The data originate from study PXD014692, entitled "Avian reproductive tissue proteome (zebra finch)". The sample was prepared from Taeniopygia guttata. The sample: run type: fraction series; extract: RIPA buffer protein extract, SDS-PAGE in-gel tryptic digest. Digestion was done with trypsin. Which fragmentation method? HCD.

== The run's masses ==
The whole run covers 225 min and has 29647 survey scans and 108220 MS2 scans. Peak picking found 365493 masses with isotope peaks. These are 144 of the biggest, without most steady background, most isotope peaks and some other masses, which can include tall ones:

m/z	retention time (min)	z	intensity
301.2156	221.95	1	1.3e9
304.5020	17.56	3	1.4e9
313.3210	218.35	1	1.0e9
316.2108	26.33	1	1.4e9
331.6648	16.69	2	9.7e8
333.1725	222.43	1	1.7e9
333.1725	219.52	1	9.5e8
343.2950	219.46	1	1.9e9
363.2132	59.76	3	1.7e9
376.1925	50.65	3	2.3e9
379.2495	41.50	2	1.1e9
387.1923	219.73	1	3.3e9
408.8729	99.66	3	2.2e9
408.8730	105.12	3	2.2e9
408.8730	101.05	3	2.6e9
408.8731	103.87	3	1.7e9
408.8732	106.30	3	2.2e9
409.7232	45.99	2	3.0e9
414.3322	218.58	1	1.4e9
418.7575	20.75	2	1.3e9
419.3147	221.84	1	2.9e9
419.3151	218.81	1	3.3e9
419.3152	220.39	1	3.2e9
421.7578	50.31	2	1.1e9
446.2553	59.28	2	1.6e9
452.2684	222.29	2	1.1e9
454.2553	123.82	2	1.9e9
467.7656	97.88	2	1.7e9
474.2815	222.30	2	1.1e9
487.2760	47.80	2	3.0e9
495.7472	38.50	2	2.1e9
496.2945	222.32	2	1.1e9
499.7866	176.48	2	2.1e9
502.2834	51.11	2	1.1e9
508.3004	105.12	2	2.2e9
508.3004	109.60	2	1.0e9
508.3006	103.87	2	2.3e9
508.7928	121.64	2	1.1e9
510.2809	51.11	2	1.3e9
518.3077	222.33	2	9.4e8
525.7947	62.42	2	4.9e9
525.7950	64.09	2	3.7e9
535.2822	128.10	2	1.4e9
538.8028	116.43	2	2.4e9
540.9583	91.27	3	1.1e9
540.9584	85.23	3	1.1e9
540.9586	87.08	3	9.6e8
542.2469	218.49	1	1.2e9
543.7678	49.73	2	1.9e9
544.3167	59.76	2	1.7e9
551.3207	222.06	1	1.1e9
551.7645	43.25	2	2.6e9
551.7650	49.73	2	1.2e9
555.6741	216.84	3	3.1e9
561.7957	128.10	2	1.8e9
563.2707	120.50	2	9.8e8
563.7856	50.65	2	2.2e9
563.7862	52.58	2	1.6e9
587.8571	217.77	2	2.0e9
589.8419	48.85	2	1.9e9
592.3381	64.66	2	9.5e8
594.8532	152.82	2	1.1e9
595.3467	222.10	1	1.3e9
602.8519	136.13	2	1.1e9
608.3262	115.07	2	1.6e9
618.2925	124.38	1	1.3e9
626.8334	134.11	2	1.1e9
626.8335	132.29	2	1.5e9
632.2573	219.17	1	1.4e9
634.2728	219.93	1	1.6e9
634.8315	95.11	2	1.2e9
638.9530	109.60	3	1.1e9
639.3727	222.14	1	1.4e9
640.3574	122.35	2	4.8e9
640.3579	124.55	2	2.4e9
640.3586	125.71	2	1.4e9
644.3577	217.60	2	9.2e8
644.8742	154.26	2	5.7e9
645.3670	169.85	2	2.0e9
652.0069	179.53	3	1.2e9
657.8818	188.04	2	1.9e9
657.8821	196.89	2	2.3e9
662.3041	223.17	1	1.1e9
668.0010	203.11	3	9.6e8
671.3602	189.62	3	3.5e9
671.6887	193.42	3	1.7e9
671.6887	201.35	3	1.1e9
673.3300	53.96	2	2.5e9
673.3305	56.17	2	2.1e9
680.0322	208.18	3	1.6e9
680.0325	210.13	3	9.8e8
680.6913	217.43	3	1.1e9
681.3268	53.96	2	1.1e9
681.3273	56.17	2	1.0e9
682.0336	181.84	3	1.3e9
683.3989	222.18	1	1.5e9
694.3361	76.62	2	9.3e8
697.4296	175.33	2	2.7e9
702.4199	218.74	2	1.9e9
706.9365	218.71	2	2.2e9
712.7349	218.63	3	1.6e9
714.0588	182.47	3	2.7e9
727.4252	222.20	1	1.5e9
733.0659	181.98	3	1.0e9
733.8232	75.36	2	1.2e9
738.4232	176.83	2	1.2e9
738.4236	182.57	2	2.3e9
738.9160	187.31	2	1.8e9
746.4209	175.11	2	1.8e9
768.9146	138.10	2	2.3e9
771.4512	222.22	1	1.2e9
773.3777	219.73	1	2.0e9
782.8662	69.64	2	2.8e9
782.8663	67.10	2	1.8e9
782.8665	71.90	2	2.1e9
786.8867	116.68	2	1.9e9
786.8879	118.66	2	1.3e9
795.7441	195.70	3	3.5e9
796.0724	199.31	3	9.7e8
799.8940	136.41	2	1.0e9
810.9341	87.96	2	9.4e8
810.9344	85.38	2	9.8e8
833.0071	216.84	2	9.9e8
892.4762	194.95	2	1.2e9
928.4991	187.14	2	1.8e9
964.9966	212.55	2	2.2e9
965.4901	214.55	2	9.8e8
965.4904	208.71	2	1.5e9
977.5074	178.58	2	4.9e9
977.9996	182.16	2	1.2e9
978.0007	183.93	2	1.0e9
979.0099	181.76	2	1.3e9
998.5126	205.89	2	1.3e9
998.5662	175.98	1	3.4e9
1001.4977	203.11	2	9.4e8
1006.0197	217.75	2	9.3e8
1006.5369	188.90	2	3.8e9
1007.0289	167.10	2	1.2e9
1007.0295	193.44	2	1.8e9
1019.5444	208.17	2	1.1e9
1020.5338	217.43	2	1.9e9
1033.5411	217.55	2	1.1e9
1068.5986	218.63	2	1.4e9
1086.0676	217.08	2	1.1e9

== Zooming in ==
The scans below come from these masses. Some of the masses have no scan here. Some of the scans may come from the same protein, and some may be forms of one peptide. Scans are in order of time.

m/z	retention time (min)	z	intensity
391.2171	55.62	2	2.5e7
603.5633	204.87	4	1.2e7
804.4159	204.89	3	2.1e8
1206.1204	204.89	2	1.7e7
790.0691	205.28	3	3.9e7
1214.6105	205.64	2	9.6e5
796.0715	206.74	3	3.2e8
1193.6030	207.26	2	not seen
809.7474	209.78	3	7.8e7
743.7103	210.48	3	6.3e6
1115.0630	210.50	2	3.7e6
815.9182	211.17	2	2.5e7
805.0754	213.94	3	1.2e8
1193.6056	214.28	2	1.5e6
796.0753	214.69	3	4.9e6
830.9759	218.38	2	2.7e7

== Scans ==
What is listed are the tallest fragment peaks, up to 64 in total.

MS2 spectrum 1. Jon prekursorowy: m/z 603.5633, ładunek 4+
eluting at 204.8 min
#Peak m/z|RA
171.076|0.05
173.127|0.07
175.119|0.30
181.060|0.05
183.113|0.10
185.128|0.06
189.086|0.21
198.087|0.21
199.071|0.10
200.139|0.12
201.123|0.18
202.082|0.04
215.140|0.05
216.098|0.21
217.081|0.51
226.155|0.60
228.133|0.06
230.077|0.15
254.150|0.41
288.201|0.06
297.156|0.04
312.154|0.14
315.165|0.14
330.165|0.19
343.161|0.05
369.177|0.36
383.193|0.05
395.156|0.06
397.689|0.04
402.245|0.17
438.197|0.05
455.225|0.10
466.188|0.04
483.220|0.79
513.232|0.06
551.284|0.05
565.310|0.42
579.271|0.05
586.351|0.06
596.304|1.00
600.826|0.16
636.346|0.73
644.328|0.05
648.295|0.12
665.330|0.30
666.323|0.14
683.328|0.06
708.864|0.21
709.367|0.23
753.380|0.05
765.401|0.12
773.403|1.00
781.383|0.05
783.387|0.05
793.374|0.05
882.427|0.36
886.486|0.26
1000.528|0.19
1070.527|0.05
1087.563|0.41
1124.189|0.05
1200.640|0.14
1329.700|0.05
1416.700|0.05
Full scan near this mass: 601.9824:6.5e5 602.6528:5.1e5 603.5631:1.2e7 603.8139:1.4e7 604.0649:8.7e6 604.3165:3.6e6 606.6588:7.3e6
Peaks accounted for: 175.119 y1 +R, 288.201 y2 +L, 402.245 y3 +N, 565.310 y4 +Y, 636.346 y5 +A, 773.403 y6 +H, 886.486 y7 +L, 1000.528 y8 +N, 1087.563 y9 +S, 1200.640 y10 +L, 600.826 y10++, 1329.700 y11 +E, 1416.700 y12 +S, 708.864 y12++, 765.401 y13++ +L, 254.150 b2 +[+26.0157]-NL, 369.177 b3 +D, 483.220 b4 +N, 596.304 b5 +L, 683.328 b6 +S, 882.427 b8 +QA, 1070.527 y9-NH3, 466.188 b4-NH3, 579.271 b5-NH3, 665.330 b6-H2O, 793.374 b7-H2O, 226.155 a2, 455.225 a4, 173.127 internal LS-CO, 183.113 internal LS-H2O, 185.128 internal AL, 189.086 internal SE-CO, 198.087 internal SQ-H2O, 199.071 internal SE-H2O, 200.139 internal NL-CO, 201.123 internal LS, 202.082 internal SN, 216.098 internal SQ, 217.081 internal SE, 228.133 internal NL, 230.077 internal DN, 297.156 internal NLS-H2O, 312.154 internal LSE-H2O, 315.165 internal NLS, 330.165 internal LSE, 343.161 internal LDN, 709.367 y12++ M+1
ID: [+26.0157]-NLDNLSQALSELSNLHAYNLR (very likely)
Protein: Hemoglobin alpha, subunit D (HBAD, B5FXM1) (or a close relative)

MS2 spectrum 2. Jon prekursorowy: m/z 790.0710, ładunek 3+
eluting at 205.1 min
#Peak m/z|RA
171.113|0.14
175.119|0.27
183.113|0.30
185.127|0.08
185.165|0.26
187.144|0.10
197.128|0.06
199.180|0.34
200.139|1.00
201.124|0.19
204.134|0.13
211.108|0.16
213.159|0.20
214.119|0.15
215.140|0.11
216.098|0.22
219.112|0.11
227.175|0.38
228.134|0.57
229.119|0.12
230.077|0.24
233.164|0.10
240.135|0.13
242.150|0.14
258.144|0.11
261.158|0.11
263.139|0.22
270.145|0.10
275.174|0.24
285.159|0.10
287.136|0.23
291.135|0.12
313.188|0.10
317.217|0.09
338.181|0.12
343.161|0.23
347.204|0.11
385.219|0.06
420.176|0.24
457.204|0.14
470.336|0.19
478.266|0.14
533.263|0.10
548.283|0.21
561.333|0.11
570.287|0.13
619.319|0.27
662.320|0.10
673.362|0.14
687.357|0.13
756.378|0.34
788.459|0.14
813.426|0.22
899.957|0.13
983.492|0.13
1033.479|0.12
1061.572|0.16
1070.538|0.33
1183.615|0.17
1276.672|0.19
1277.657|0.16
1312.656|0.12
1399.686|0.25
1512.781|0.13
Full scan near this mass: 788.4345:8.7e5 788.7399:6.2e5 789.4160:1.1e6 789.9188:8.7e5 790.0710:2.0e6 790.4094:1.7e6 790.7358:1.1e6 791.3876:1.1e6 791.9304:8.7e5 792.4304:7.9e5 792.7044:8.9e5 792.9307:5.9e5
Peaks accounted for: 175.119 y1 +R, 385.219 y3 +N[-17.0265]L, 548.283 y4 +Y, 619.319 y5 +A, 756.378 y6 +H, 1070.538 y9 +SNL, 1183.615 y10 +L, 1312.656 y11 +E, 1399.686 y12 +S, 1512.781 y13 +L, 899.957 y16++ +SQA, 228.134 b2 +NL, 343.161 b3 +D, 457.204 b4 +N, 570.287 b5 +L, 211.108 b2-NH3, 200.139 a2, 287.136 internal SQA, 313.188 internal QAL
ID: NLDNLSQALSELSNLHAYN[-17.0265]LR (likely)
Protein: Hemoglobin alpha, subunit D (HBAD, B5FXM1) (or a close relative), if the peptide is right

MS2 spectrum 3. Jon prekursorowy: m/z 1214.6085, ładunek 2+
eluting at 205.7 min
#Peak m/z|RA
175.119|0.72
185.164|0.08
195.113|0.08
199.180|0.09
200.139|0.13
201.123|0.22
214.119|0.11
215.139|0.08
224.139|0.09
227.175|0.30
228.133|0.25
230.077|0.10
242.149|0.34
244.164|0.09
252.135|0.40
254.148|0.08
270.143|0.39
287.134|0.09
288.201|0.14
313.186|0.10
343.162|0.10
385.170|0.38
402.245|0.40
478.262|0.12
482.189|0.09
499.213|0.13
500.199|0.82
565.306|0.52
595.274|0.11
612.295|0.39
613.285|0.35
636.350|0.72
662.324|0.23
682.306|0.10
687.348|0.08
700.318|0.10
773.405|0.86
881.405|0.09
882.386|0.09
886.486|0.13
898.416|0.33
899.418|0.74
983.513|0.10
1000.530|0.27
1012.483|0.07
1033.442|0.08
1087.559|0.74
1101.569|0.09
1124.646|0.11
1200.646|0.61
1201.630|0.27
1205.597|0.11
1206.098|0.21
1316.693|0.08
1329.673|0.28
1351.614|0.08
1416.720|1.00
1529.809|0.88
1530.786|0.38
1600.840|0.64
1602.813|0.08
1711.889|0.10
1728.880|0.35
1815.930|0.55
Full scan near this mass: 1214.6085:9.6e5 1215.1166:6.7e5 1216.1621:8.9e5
Peaks accounted for: no ion series assigned
ID: unidentified

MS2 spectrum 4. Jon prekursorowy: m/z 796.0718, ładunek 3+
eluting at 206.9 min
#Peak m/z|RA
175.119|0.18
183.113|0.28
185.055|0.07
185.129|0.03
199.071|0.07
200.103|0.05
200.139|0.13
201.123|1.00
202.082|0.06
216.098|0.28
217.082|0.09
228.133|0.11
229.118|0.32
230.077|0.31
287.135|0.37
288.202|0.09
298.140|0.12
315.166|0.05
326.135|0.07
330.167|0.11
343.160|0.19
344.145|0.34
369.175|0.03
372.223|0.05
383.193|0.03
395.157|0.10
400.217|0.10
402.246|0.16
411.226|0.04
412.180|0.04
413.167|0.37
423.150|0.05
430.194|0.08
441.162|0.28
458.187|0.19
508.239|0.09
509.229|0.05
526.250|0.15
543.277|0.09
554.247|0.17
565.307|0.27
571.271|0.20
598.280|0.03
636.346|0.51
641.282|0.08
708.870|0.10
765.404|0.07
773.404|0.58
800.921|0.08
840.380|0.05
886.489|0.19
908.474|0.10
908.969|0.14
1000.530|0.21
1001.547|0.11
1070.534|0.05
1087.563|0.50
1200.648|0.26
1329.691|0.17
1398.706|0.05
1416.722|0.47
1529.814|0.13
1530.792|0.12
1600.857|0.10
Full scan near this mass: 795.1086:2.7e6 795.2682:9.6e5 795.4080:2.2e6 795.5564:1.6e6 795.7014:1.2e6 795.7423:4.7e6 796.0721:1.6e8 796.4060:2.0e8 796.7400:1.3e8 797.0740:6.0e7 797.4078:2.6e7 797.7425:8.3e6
Compared with scan 1, the neutral mass is about 25.03 Da lighter. The peaks in common include that scan's y7, y8, y9, y10, y11, y12, y12++ and y13++. Shifted by that mass: that scan's b2 to 229.118, b3 to 344.145, b4 to 458.187, b5 to 571.271.
Peaks accounted for: 175.119 y1 +R, 288.202 y2 +L, 402.246 y3 +N, 565.307 y4 +Y, 636.346 y5 +A, 773.404 y6 +H, 886.489 y7 +L, 1000.530 y8 +N, 1087.563 y9 +S, 1200.648 y10 +L, 1329.691 y11 +E, 1416.722 y12 +S, 708.870 y12++, 1529.814 y13 +L, 765.404 y13++, 1600.857 y14 +A, 800.921 y14++, 908.474 y16++ +SQ, 229.118 b2 +N[+0.9840]L, 344.145 b3 +D, 458.187 b4 +N, 571.271 b5 +L, 1070.534 y9-NH3, 1398.706 y12-H2O, 326.135 b3-H2O, 441.162 b4-NH3, 554.247 b5-NH3, 641.282 b6-NH3, 840.380 b8-NH3, 201.123 a2, 430.194 a4, 543.277 a5, 185.129 internal AL, 199.071 internal SE-H2O, 200.103 internal QA, 200.139 internal NL-CO, 202.082 internal SN, 216.098 internal SQ, 217.082 internal SE, 228.133 internal NL, 230.077 internal DN, 287.135 internal SQA, 315.166 internal NLS, 330.167 internal LSE, 343.160 internal LDN, 400.217 internal LSQA, 908.969 y16++ M+1
ID: N[+0.9840]LDNLSQALSELSNLHAYNLR (toss-up) / NLDN[+0.9840]LSQALSELSNLHAYNLR (long shot)
The doubt is over which residue is modified.
Protein: Hemoglobin alpha, subunit D (HBAD, B5FXM1) (or a close relative)

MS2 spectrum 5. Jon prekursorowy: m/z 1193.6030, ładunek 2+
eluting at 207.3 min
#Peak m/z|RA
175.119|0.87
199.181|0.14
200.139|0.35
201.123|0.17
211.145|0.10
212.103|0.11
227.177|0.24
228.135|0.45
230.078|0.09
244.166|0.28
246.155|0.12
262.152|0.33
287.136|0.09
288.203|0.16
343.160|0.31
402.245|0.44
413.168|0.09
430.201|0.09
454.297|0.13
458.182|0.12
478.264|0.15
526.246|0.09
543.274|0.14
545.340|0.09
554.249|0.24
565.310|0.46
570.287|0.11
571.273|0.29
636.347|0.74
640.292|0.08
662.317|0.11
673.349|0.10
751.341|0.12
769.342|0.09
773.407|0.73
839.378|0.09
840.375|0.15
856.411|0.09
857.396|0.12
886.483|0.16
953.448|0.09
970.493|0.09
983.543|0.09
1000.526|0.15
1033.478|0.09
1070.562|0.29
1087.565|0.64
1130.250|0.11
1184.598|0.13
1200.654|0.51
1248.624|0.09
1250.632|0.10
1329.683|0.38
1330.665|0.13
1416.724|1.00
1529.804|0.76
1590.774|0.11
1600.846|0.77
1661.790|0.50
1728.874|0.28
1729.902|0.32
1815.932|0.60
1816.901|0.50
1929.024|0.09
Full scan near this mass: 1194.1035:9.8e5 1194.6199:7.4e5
Against scan 1, this peptide measures about 25.03 Da lighter. Recurring here: scan 1's y5, y6, y7, y8, y9, y10, y11 and y12. Moved by the same mass: scan 1's b4 to 458.182, b5 to 571.273, b8 to 857.396.
Peaks accounted for: 175.119 y1 +R, 288.203 y2 +L, 402.245 y3 +N, 565.310 y4 +Y, 636.347 y5 +A, 773.407 y6 +H, 886.483 y7 +L, 1000.526 y8 +N, 1087.565 y9 +S, 1200.654 y10 +L, 1329.683 y11 +E, 1416.724 y12 +S, 1529.804 y13 +L, 1600.846 y14 +A, 1815.932 y16 +SQ, 1929.024 y17 +L, 228.135 b2 +NL, 343.160 b3 +D, 458.182 b4 +N[+0.9840], 571.273 b5 +L, 857.396 b8 +SQA, 970.493 b9 +L, 554.249 b5-NH3, 640.292 b6-H2O, 769.342 b7-NH3, 839.378 b8-H2O, 840.375 b8-NH3, 953.448 b9-NH3, 200.139 a2, 543.274 a5, 1184.598 precursor-H2O++, 201.123 internal LS, 287.136 internal SQA
ID: NLDN[+0.9840]LSQALSELSNLHAYNLR (near certain)
Protein: Hemoglobin alpha, subunit D (HBAD, B5FXM1) (or a close relative)

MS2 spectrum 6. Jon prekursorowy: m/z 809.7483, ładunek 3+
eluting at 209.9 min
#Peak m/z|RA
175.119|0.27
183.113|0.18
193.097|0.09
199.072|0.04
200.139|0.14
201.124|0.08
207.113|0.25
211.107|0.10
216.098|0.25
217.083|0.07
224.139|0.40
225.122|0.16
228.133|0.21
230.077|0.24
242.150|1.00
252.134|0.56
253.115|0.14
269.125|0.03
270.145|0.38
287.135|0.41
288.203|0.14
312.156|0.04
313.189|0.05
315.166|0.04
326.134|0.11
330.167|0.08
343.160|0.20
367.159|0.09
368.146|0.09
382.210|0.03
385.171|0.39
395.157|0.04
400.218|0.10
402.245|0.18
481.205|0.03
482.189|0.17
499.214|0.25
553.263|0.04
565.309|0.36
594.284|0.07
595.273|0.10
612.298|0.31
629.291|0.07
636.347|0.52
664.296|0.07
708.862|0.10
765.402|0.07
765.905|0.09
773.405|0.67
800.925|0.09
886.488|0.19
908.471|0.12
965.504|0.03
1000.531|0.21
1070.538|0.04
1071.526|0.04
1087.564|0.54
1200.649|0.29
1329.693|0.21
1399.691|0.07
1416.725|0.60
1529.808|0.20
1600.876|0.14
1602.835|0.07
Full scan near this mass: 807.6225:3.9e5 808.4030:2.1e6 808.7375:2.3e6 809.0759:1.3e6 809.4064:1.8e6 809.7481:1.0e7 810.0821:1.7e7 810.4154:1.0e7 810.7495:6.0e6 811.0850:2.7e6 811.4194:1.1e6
Peaks accounted for: 175.119 y1 +R, 288.203 y2 +L, 402.245 y3 +N, 565.309 y4 +Y, 636.347 y5 +A, 773.405 y6 +H, 886.488 y7 +L, 1000.531 y8 +N, 1087.564 y9 +S, 1200.649 y10 +L, 1329.693 y11 +E, 1416.725 y12 +S, 708.862 y12++, 1529.808 y13 +L, 765.402 y13++, 800.925 y14++ +A, 908.471 y16++ +SQ, 270.145 b2 +[+42.0106]-NL, 385.171 b3 +D, 499.214 b4 +N, 612.298 b5 +L, 1399.691 y12-NH3, 252.134 b2-H2O, 253.115 b2-NH3, 367.159 b3-H2O, 368.146 b3-NH3, 481.205 b4-H2O, 482.189 b4-NH3, 594.284 b5-H2O, 595.273 b5-NH3, 242.150 a2, 183.113 internal LS-H2O, 199.072 internal SE-H2O, 200.139 internal NL-CO, 201.124 internal LS, 216.098 internal SQ, 217.083 internal SE, 228.133 internal NL, 230.077 internal DN, 269.125 internal SQA-H2O, 287.135 internal SQA, 312.156 internal LSE-H2O, 313.189 internal QAL, 315.166 internal NLS, 330.167 internal LSE, 343.160 internal LDN, 400.218 internal LSQA, 765.905 y13++ M+1
ID: [+42.0106]-NLDNLSQALSELSNLHAYNLR (long shot)
Protein: Hemoglobin alpha, subunit D (HBAD, B5FXM1) (or a close relative), if the peptide is right

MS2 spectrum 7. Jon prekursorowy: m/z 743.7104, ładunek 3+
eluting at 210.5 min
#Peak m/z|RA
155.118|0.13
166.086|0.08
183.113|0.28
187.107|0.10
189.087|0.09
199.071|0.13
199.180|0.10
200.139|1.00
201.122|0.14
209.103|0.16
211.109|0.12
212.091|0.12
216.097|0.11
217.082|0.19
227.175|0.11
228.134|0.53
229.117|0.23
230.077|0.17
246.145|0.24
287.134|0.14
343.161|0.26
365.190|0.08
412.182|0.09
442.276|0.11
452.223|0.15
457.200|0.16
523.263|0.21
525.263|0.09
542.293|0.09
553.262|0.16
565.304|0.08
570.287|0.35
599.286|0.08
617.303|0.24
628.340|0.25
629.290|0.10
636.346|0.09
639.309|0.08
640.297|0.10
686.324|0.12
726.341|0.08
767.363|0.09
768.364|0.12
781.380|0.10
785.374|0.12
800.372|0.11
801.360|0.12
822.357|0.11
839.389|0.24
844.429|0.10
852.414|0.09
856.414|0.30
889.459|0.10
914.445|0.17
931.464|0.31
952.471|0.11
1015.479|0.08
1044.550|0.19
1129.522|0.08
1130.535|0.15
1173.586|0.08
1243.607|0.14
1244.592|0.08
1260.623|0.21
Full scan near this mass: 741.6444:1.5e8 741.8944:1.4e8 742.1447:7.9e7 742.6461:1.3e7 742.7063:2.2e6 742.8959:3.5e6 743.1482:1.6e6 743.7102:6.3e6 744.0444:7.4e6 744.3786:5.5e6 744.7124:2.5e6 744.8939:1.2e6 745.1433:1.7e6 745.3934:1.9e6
Peaks accounted for: 246.145 y2 +NL, 617.303 y5 +HAY, 844.429 y7 +NL, 931.464 y8 +S, 1044.550 y9 +L, 1173.586 y10 +E, 1260.623 y11 +S, 228.134 b2 +NL, 343.161 b3 +D, 457.200 b4 +N, 570.287 b5 +L, 785.374 b7 +SQ, 856.414 b8 +A, 229.117 y2-NH3, 914.445 y8-NH3, 1243.607 y11-NH3, 211.109 b2-NH3, 553.262 b5-NH3, 639.309 b6-H2O, 640.297 b6-NH3, 767.363 b7-H2O, 839.389 b8-NH3, 952.471 b9-NH3, 200.139 a2, 542.293 a5, 183.113 internal LS-H2O, 189.087 internal SE-CO, 199.071 internal SE-H2O, 201.122 internal LS, 209.103 internal HA, 216.097 internal SQ, 217.082 internal SE, 230.077 internal DN, 287.134 internal SQA, 365.190 internal NLH, 452.223 internal SNLH
ID: NLDNLSQALSELSNLHAYNL (near certain)
Protein: Hemoglobin alpha, subunit D (HBAD, B5FXM1) (or a close relative)

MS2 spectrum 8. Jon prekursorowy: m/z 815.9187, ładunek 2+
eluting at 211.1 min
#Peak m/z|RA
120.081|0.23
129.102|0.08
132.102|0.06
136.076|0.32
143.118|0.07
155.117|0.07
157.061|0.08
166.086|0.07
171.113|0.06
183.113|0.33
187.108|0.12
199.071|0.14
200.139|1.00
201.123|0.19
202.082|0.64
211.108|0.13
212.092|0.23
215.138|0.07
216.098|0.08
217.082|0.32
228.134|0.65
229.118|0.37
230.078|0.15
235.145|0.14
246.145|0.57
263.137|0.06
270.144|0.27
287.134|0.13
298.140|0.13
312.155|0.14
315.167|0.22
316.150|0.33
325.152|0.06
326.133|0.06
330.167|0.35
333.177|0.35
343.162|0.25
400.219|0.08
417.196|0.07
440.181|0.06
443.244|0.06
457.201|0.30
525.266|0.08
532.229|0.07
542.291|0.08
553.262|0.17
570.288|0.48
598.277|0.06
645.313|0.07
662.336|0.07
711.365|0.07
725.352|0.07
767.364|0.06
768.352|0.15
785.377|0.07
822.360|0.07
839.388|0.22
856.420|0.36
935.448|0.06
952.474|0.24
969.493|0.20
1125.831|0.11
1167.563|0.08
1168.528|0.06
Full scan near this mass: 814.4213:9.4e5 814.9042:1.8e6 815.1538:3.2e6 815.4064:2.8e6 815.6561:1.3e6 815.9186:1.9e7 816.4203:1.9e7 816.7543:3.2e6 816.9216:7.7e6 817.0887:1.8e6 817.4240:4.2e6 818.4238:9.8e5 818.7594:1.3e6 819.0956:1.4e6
Against scan 7, this peptide measures about 598.29 Da lighter. Shared peaks include that scan's b2, b3, b4, b5, b7, b8 and y2. Shifted by that mass: that scan's y8 to 333.177 (y3 here), y11 to 662.336 (y6 here).
Peaks accounted for: 132.102 y1 +L, 246.145 y2 +N, 333.177 y3 +S, 662.336 y6 +SEL, 228.134 b2 +NL, 343.162 b3 +D, 457.201 b4 +N, 570.288 b5 +L, 785.377 b7 +SQ, 856.420 b8 +A, 969.493 b9 +L, 229.118 y2-NH3, 316.150 y3-NH3, 645.313 y6-NH3, 211.108 b2-NH3, 325.152 b3-H2O, 326.133 b3-NH3, 440.181 b4-NH3, 553.262 b5-NH3, 767.364 b7-H2O, 768.352 b7-NH3, 839.388 b8-NH3, 952.474 b9-NH3, 1167.563 b11-H2O, 200.139 a2, 315.167 a3, 542.291 a5, 183.113 internal LS-H2O, 199.071 internal SE-H2O, 201.123 internal LS, 202.082 internal SN, 216.098 internal SQ, 217.082 internal SE, 230.078 internal DN, 287.134 internal SQA, 312.155 internal LSE-H2O, 330.167 internal LSE, 400.219 internal LSQA, 417.196 internal SELS
ID: NLDNLSQALSELSNL (near certain)
Protein: Hemoglobin alpha, subunit D (HBAD, B5FXM1) (or a close relative)

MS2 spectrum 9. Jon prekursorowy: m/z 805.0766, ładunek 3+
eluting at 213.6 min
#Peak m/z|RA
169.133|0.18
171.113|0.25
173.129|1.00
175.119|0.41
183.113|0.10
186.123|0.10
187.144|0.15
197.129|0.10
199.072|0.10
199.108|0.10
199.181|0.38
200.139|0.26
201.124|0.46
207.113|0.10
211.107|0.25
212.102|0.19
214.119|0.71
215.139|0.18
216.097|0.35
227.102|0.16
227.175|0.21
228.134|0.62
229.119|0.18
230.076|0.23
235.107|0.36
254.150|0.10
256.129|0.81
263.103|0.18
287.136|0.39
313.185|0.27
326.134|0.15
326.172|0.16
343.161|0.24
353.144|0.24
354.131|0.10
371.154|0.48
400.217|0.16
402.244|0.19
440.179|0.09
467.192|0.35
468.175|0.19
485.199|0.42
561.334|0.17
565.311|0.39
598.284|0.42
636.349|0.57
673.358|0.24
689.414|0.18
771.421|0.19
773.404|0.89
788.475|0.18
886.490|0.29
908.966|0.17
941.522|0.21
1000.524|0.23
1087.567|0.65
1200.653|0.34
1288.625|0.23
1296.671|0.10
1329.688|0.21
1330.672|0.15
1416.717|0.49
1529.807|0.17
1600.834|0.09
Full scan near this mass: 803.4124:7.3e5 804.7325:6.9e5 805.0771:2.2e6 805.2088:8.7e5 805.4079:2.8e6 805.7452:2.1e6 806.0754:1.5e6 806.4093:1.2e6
Compared with scan 1, the neutral mass is about 1.98 Da heavier. Shared peaks include scan 1's y5, y6, y7, y8, y9, y10, y11 and y12. Moved by the same mass: that scan's b2 to 256.129, b3 to 371.154, b4 to 485.199, b5 to 598.284.
Peaks accounted for: 175.119 y1 +R, 402.244 y3 +NL, 565.311 y4 +Y, 636.349 y5 +A, 773.404 y6 +H, 886.490 y7 +L, 1000.524 y8 +N, 1087.567 y9 +S, 1200.653 y10 +L, 1329.688 y11 +E, 1416.717 y12 +S, 1529.807 y13 +L, 1600.834 y14 +A, 256.129 b2 +[+27.9949]-NL, 371.154 b3 +D, 485.199 b4 +N, 598.284 b5 +L, 353.144 b3-H2O, 354.131 b3-NH3, 467.192 b4-H2O, 468.175 b4-NH3, 228.134 a2, 343.161 a3, 173.129 internal LS-CO, 183.113 internal LS-H2O, 201.124 internal LS, 207.113 internal AY-CO, 216.097 internal SQ, 229.119 internal LD, 230.076 internal DN, 235.107 internal AY, 287.136 internal SQA, 313.185 internal QAL, 400.217 internal LSQA
ID: [+27.9949]-NLDNLSQALSELSNLHAYNLR (likely)
Protein: Hemoglobin alpha, subunit D (HBAD, B5FXM1) (or a close relative), if the peptide is right

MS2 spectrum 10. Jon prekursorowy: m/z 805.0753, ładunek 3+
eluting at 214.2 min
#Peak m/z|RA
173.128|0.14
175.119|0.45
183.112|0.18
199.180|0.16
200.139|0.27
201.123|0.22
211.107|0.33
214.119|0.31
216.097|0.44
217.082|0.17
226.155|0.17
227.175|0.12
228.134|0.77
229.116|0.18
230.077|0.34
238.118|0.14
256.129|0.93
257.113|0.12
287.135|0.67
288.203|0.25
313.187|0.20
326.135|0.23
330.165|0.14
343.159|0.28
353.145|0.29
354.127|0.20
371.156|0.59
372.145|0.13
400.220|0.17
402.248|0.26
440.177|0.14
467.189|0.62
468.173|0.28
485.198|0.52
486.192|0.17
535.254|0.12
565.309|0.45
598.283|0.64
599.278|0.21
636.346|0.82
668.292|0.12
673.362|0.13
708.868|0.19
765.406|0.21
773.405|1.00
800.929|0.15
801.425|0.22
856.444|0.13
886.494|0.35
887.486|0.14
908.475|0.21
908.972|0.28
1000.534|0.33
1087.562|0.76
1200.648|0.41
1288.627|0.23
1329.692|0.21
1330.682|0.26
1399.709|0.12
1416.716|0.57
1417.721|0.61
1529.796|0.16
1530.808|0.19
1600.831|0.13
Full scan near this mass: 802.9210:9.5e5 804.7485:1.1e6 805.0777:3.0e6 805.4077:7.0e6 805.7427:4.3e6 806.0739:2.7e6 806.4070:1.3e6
Relative to scan 1, the neutral mass is about 1.98 Da heavier. Shared peaks include that scan's y7, y8, y9, y10, y11, y12, y12++ and y13++. Moved by the same mass: that scan's b2 to 256.129, b3 to 371.156, b4 to 485.198, b5 to 598.283.
Peaks accounted for: 175.119 y1 +R, 288.203 y2 +L, 402.248 y3 +N, 565.309 y4 +Y, 636.346 y5 +A, 773.405 y6 +H, 886.494 y7 +L, 1000.534 y8 +N, 1087.562 y9 +S, 1200.648 y10 +L, 1329.692 y11 +E, 1416.716 y12 +S, 708.868 y12++, 1529.796 y13 +L, 765.406 y13++, 1600.831 y14 +A, 800.929 y14++, 908.475 y16++ +SQ, 256.129 b2 +[+27.9949]-NL, 371.156 b3 +D, 485.198 b4 +N, 598.283 b5 +L, 1399.709 y12-NH3, 856.444 y15-NH3++, 238.118 b2-H2O, 353.145 b3-H2O, 354.127 b3-NH3, 467.189 b4-H2O, 468.173 b4-NH3, 668.292 b6-NH3, 228.134 a2, 343.159 a3, 173.128 internal LS-CO, 183.112 internal LS-H2O, 201.123 internal LS, 216.097 internal SQ, 217.082 internal SE, 229.116 internal LD, 230.077 internal DN, 287.135 internal SQA, 313.187 internal QAL, 330.165 internal LSE, 400.220 internal LSQA, 801.425 y14++ M+1, 908.972 y16++ M+1, 1417.721 y12 M+1, 1530.808 y13 M+1
ID: [+27.9949]-NLDNLSQALSELSNLHAYNLR (likely)
Protein: Hemoglobin alpha, subunit D (HBAD, B5FXM1) (or a close relative), if the peptide is right

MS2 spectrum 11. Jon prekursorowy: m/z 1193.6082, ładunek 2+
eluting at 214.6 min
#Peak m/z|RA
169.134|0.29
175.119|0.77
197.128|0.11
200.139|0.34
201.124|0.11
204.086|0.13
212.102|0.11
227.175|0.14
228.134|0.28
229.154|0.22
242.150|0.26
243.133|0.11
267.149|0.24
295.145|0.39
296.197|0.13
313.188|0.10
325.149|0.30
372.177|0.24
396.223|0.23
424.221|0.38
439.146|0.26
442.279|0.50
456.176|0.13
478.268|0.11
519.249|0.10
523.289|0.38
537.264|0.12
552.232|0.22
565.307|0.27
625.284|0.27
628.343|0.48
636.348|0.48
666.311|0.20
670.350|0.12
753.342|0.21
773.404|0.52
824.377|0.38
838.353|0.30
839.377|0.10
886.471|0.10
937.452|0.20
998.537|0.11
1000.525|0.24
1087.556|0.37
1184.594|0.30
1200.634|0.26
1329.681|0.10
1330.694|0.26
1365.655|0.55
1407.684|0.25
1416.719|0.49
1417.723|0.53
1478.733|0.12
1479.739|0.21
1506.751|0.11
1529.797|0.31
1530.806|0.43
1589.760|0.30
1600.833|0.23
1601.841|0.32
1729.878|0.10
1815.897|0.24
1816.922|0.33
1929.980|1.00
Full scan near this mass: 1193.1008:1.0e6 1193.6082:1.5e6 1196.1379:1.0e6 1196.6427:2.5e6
The same precursor as scan 5, but 7 min later. A modification may sit on another residue here, which would move the fragments between the two sites. Recurring here: that scan's y7, y8, y9, y10, y11, y12, y13 and y14.
Peaks accounted for: 175.119 y1 +R, 565.307 y4 +YNL, 636.348 y5 +A, 773.404 y6 +H, 886.471 y7 +L, 1000.525 y8 +N, 1087.556 y9 +S, 1200.634 y10 +L, 1329.681 y11 +E, 1416.719 y12 +S, 1529.797 y13 +L, 1600.833 y14 +A, 1729.878 y15 +Q[+0.9840], 1816.922 y16 +S, 1929.980 y17 +L, 228.134 b2 +NL, 325.149 b3-H2O, 839.377 b8-H2O, 200.139 a2, 1184.594 precursor-H2O++, 1417.723 y12 M+1, 1530.806 y13 M+1, 1601.841 y14 M+1
ID: NLDNLSQ[+0.9840]ALSELSNLHAYNLR (likely) / NLDNLSQALSELSNLHAYNLR selected as M+1 (long shot)
Deamidation and a 13C precursor both add about 1 Da.
Protein: Hemoglobin alpha, subunit D (HBAD, B5FXM1) (or a close relative)

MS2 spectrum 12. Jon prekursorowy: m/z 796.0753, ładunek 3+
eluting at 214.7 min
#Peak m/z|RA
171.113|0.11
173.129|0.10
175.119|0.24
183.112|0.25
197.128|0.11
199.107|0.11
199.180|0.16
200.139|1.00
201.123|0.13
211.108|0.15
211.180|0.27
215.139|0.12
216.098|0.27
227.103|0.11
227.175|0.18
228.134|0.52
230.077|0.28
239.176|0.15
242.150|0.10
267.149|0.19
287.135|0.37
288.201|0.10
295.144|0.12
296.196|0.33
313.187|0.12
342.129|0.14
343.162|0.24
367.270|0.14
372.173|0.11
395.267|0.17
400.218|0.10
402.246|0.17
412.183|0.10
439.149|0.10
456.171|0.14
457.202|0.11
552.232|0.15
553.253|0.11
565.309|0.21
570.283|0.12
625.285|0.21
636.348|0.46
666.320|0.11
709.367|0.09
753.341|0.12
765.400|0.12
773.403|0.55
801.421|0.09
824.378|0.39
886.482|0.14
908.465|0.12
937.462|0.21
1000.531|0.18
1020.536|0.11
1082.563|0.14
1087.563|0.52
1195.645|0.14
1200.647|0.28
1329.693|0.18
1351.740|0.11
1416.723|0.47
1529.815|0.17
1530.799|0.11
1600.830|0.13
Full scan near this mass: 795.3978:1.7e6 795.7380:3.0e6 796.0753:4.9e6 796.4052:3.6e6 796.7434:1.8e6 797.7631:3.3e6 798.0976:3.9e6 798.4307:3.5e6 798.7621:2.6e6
Peaks accounted for: 175.119 y1 +R, 288.201 y2 +L, 402.246 y3 +N, 565.309 y4 +Y, 636.348 y5 +A, 773.403 y6 +H, 886.482 y7 +L, 1000.531 y8 +N, 1087.563 y9 +S, 1200.647 y10 +L, 1329.693 y11 +E, 1416.723 y12 +S, 1529.815 y13 +L, 765.400 y13++, 1600.830 y14 +A, 908.465 y16++ +SQ, 228.134 b2 +NL, 343.162 b3 +D, 457.202 b4 +N, 570.283 b5 +L, 211.108 b2-NH3, 553.253 b5-NH3, 200.139 a2, 173.129 internal LS-CO, 183.112 internal LS-H2O, 201.123 internal LS, 216.098 internal SQ, 230.077 internal DN, 287.135 internal SQA, 313.187 internal QAL, 400.218 internal LSQA
ID: NLDNLSQALSELSNLHAYNLR selected as M+1 (very likely)
Protein: Hemoglobin alpha, subunit D (HBAD, B5FXM1) (or a close relative)

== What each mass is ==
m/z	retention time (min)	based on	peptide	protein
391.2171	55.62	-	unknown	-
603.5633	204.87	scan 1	[+26.0157]-NLDNLSQALSELSNLHAYNLR	HBAD (or a close relative)
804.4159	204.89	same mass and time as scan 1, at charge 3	[+26.0157]-NLDNLSQALSELSNLHAYNLR	HBAD (or a close relative)
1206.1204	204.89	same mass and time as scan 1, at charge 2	[+26.0157]-NLDNLSQALSELSNLHAYNLR	HBAD (or a close relative)
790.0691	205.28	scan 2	NLDNLSQALSELSNLHAYN[-17.0265]LR (uncertain)	HBAD (or a close relative), if the peptide is right
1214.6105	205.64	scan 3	unknown	-
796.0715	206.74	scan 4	N[+0.9840]LDNLSQALSELSNLHAYNLR (site uncertain)	HBAD (or a close relative)
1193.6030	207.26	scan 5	NLDN[+0.9840]LSQALSELSNLHAYNLR	HBAD (or a close relative)
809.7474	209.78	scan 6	[+42.0106]-NLDNLSQALSELSNLHAYNLR (only a guess)	HBAD (or a close relative), if the peptide is right
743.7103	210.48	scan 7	NLDNLSQALSELSNLHAYNL	HBAD (or a close relative)
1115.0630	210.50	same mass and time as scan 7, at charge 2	NLDNLSQALSELSNLHAYNL	HBAD (or a close relative)
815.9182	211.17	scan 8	NLDNLSQALSELSNL	HBAD (or a close relative)
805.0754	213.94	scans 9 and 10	[+27.9949]-NLDNLSQALSELSNLHAYNLR (uncertain)	HBAD (or a close relative), if the peptide is right
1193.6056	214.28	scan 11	NLDNLSQ[+0.9840]ALSELSNLHAYNLR (uncertain)	HBAD (or a close relative)
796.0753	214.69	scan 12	NLDNLSQALSELSNLHAYNLR selected as M+1	HBAD (or a close relative)
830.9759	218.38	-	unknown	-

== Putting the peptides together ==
- Scans 1, 4, 5, 7, 8, 11 and 12: 3 peptides of Hemoglobin alpha, subunit D (HBAD, B5FXM1). These scans cover residues 72-92 of its 141 residues. Scans 2, 6, 9 and 10 may belong here too.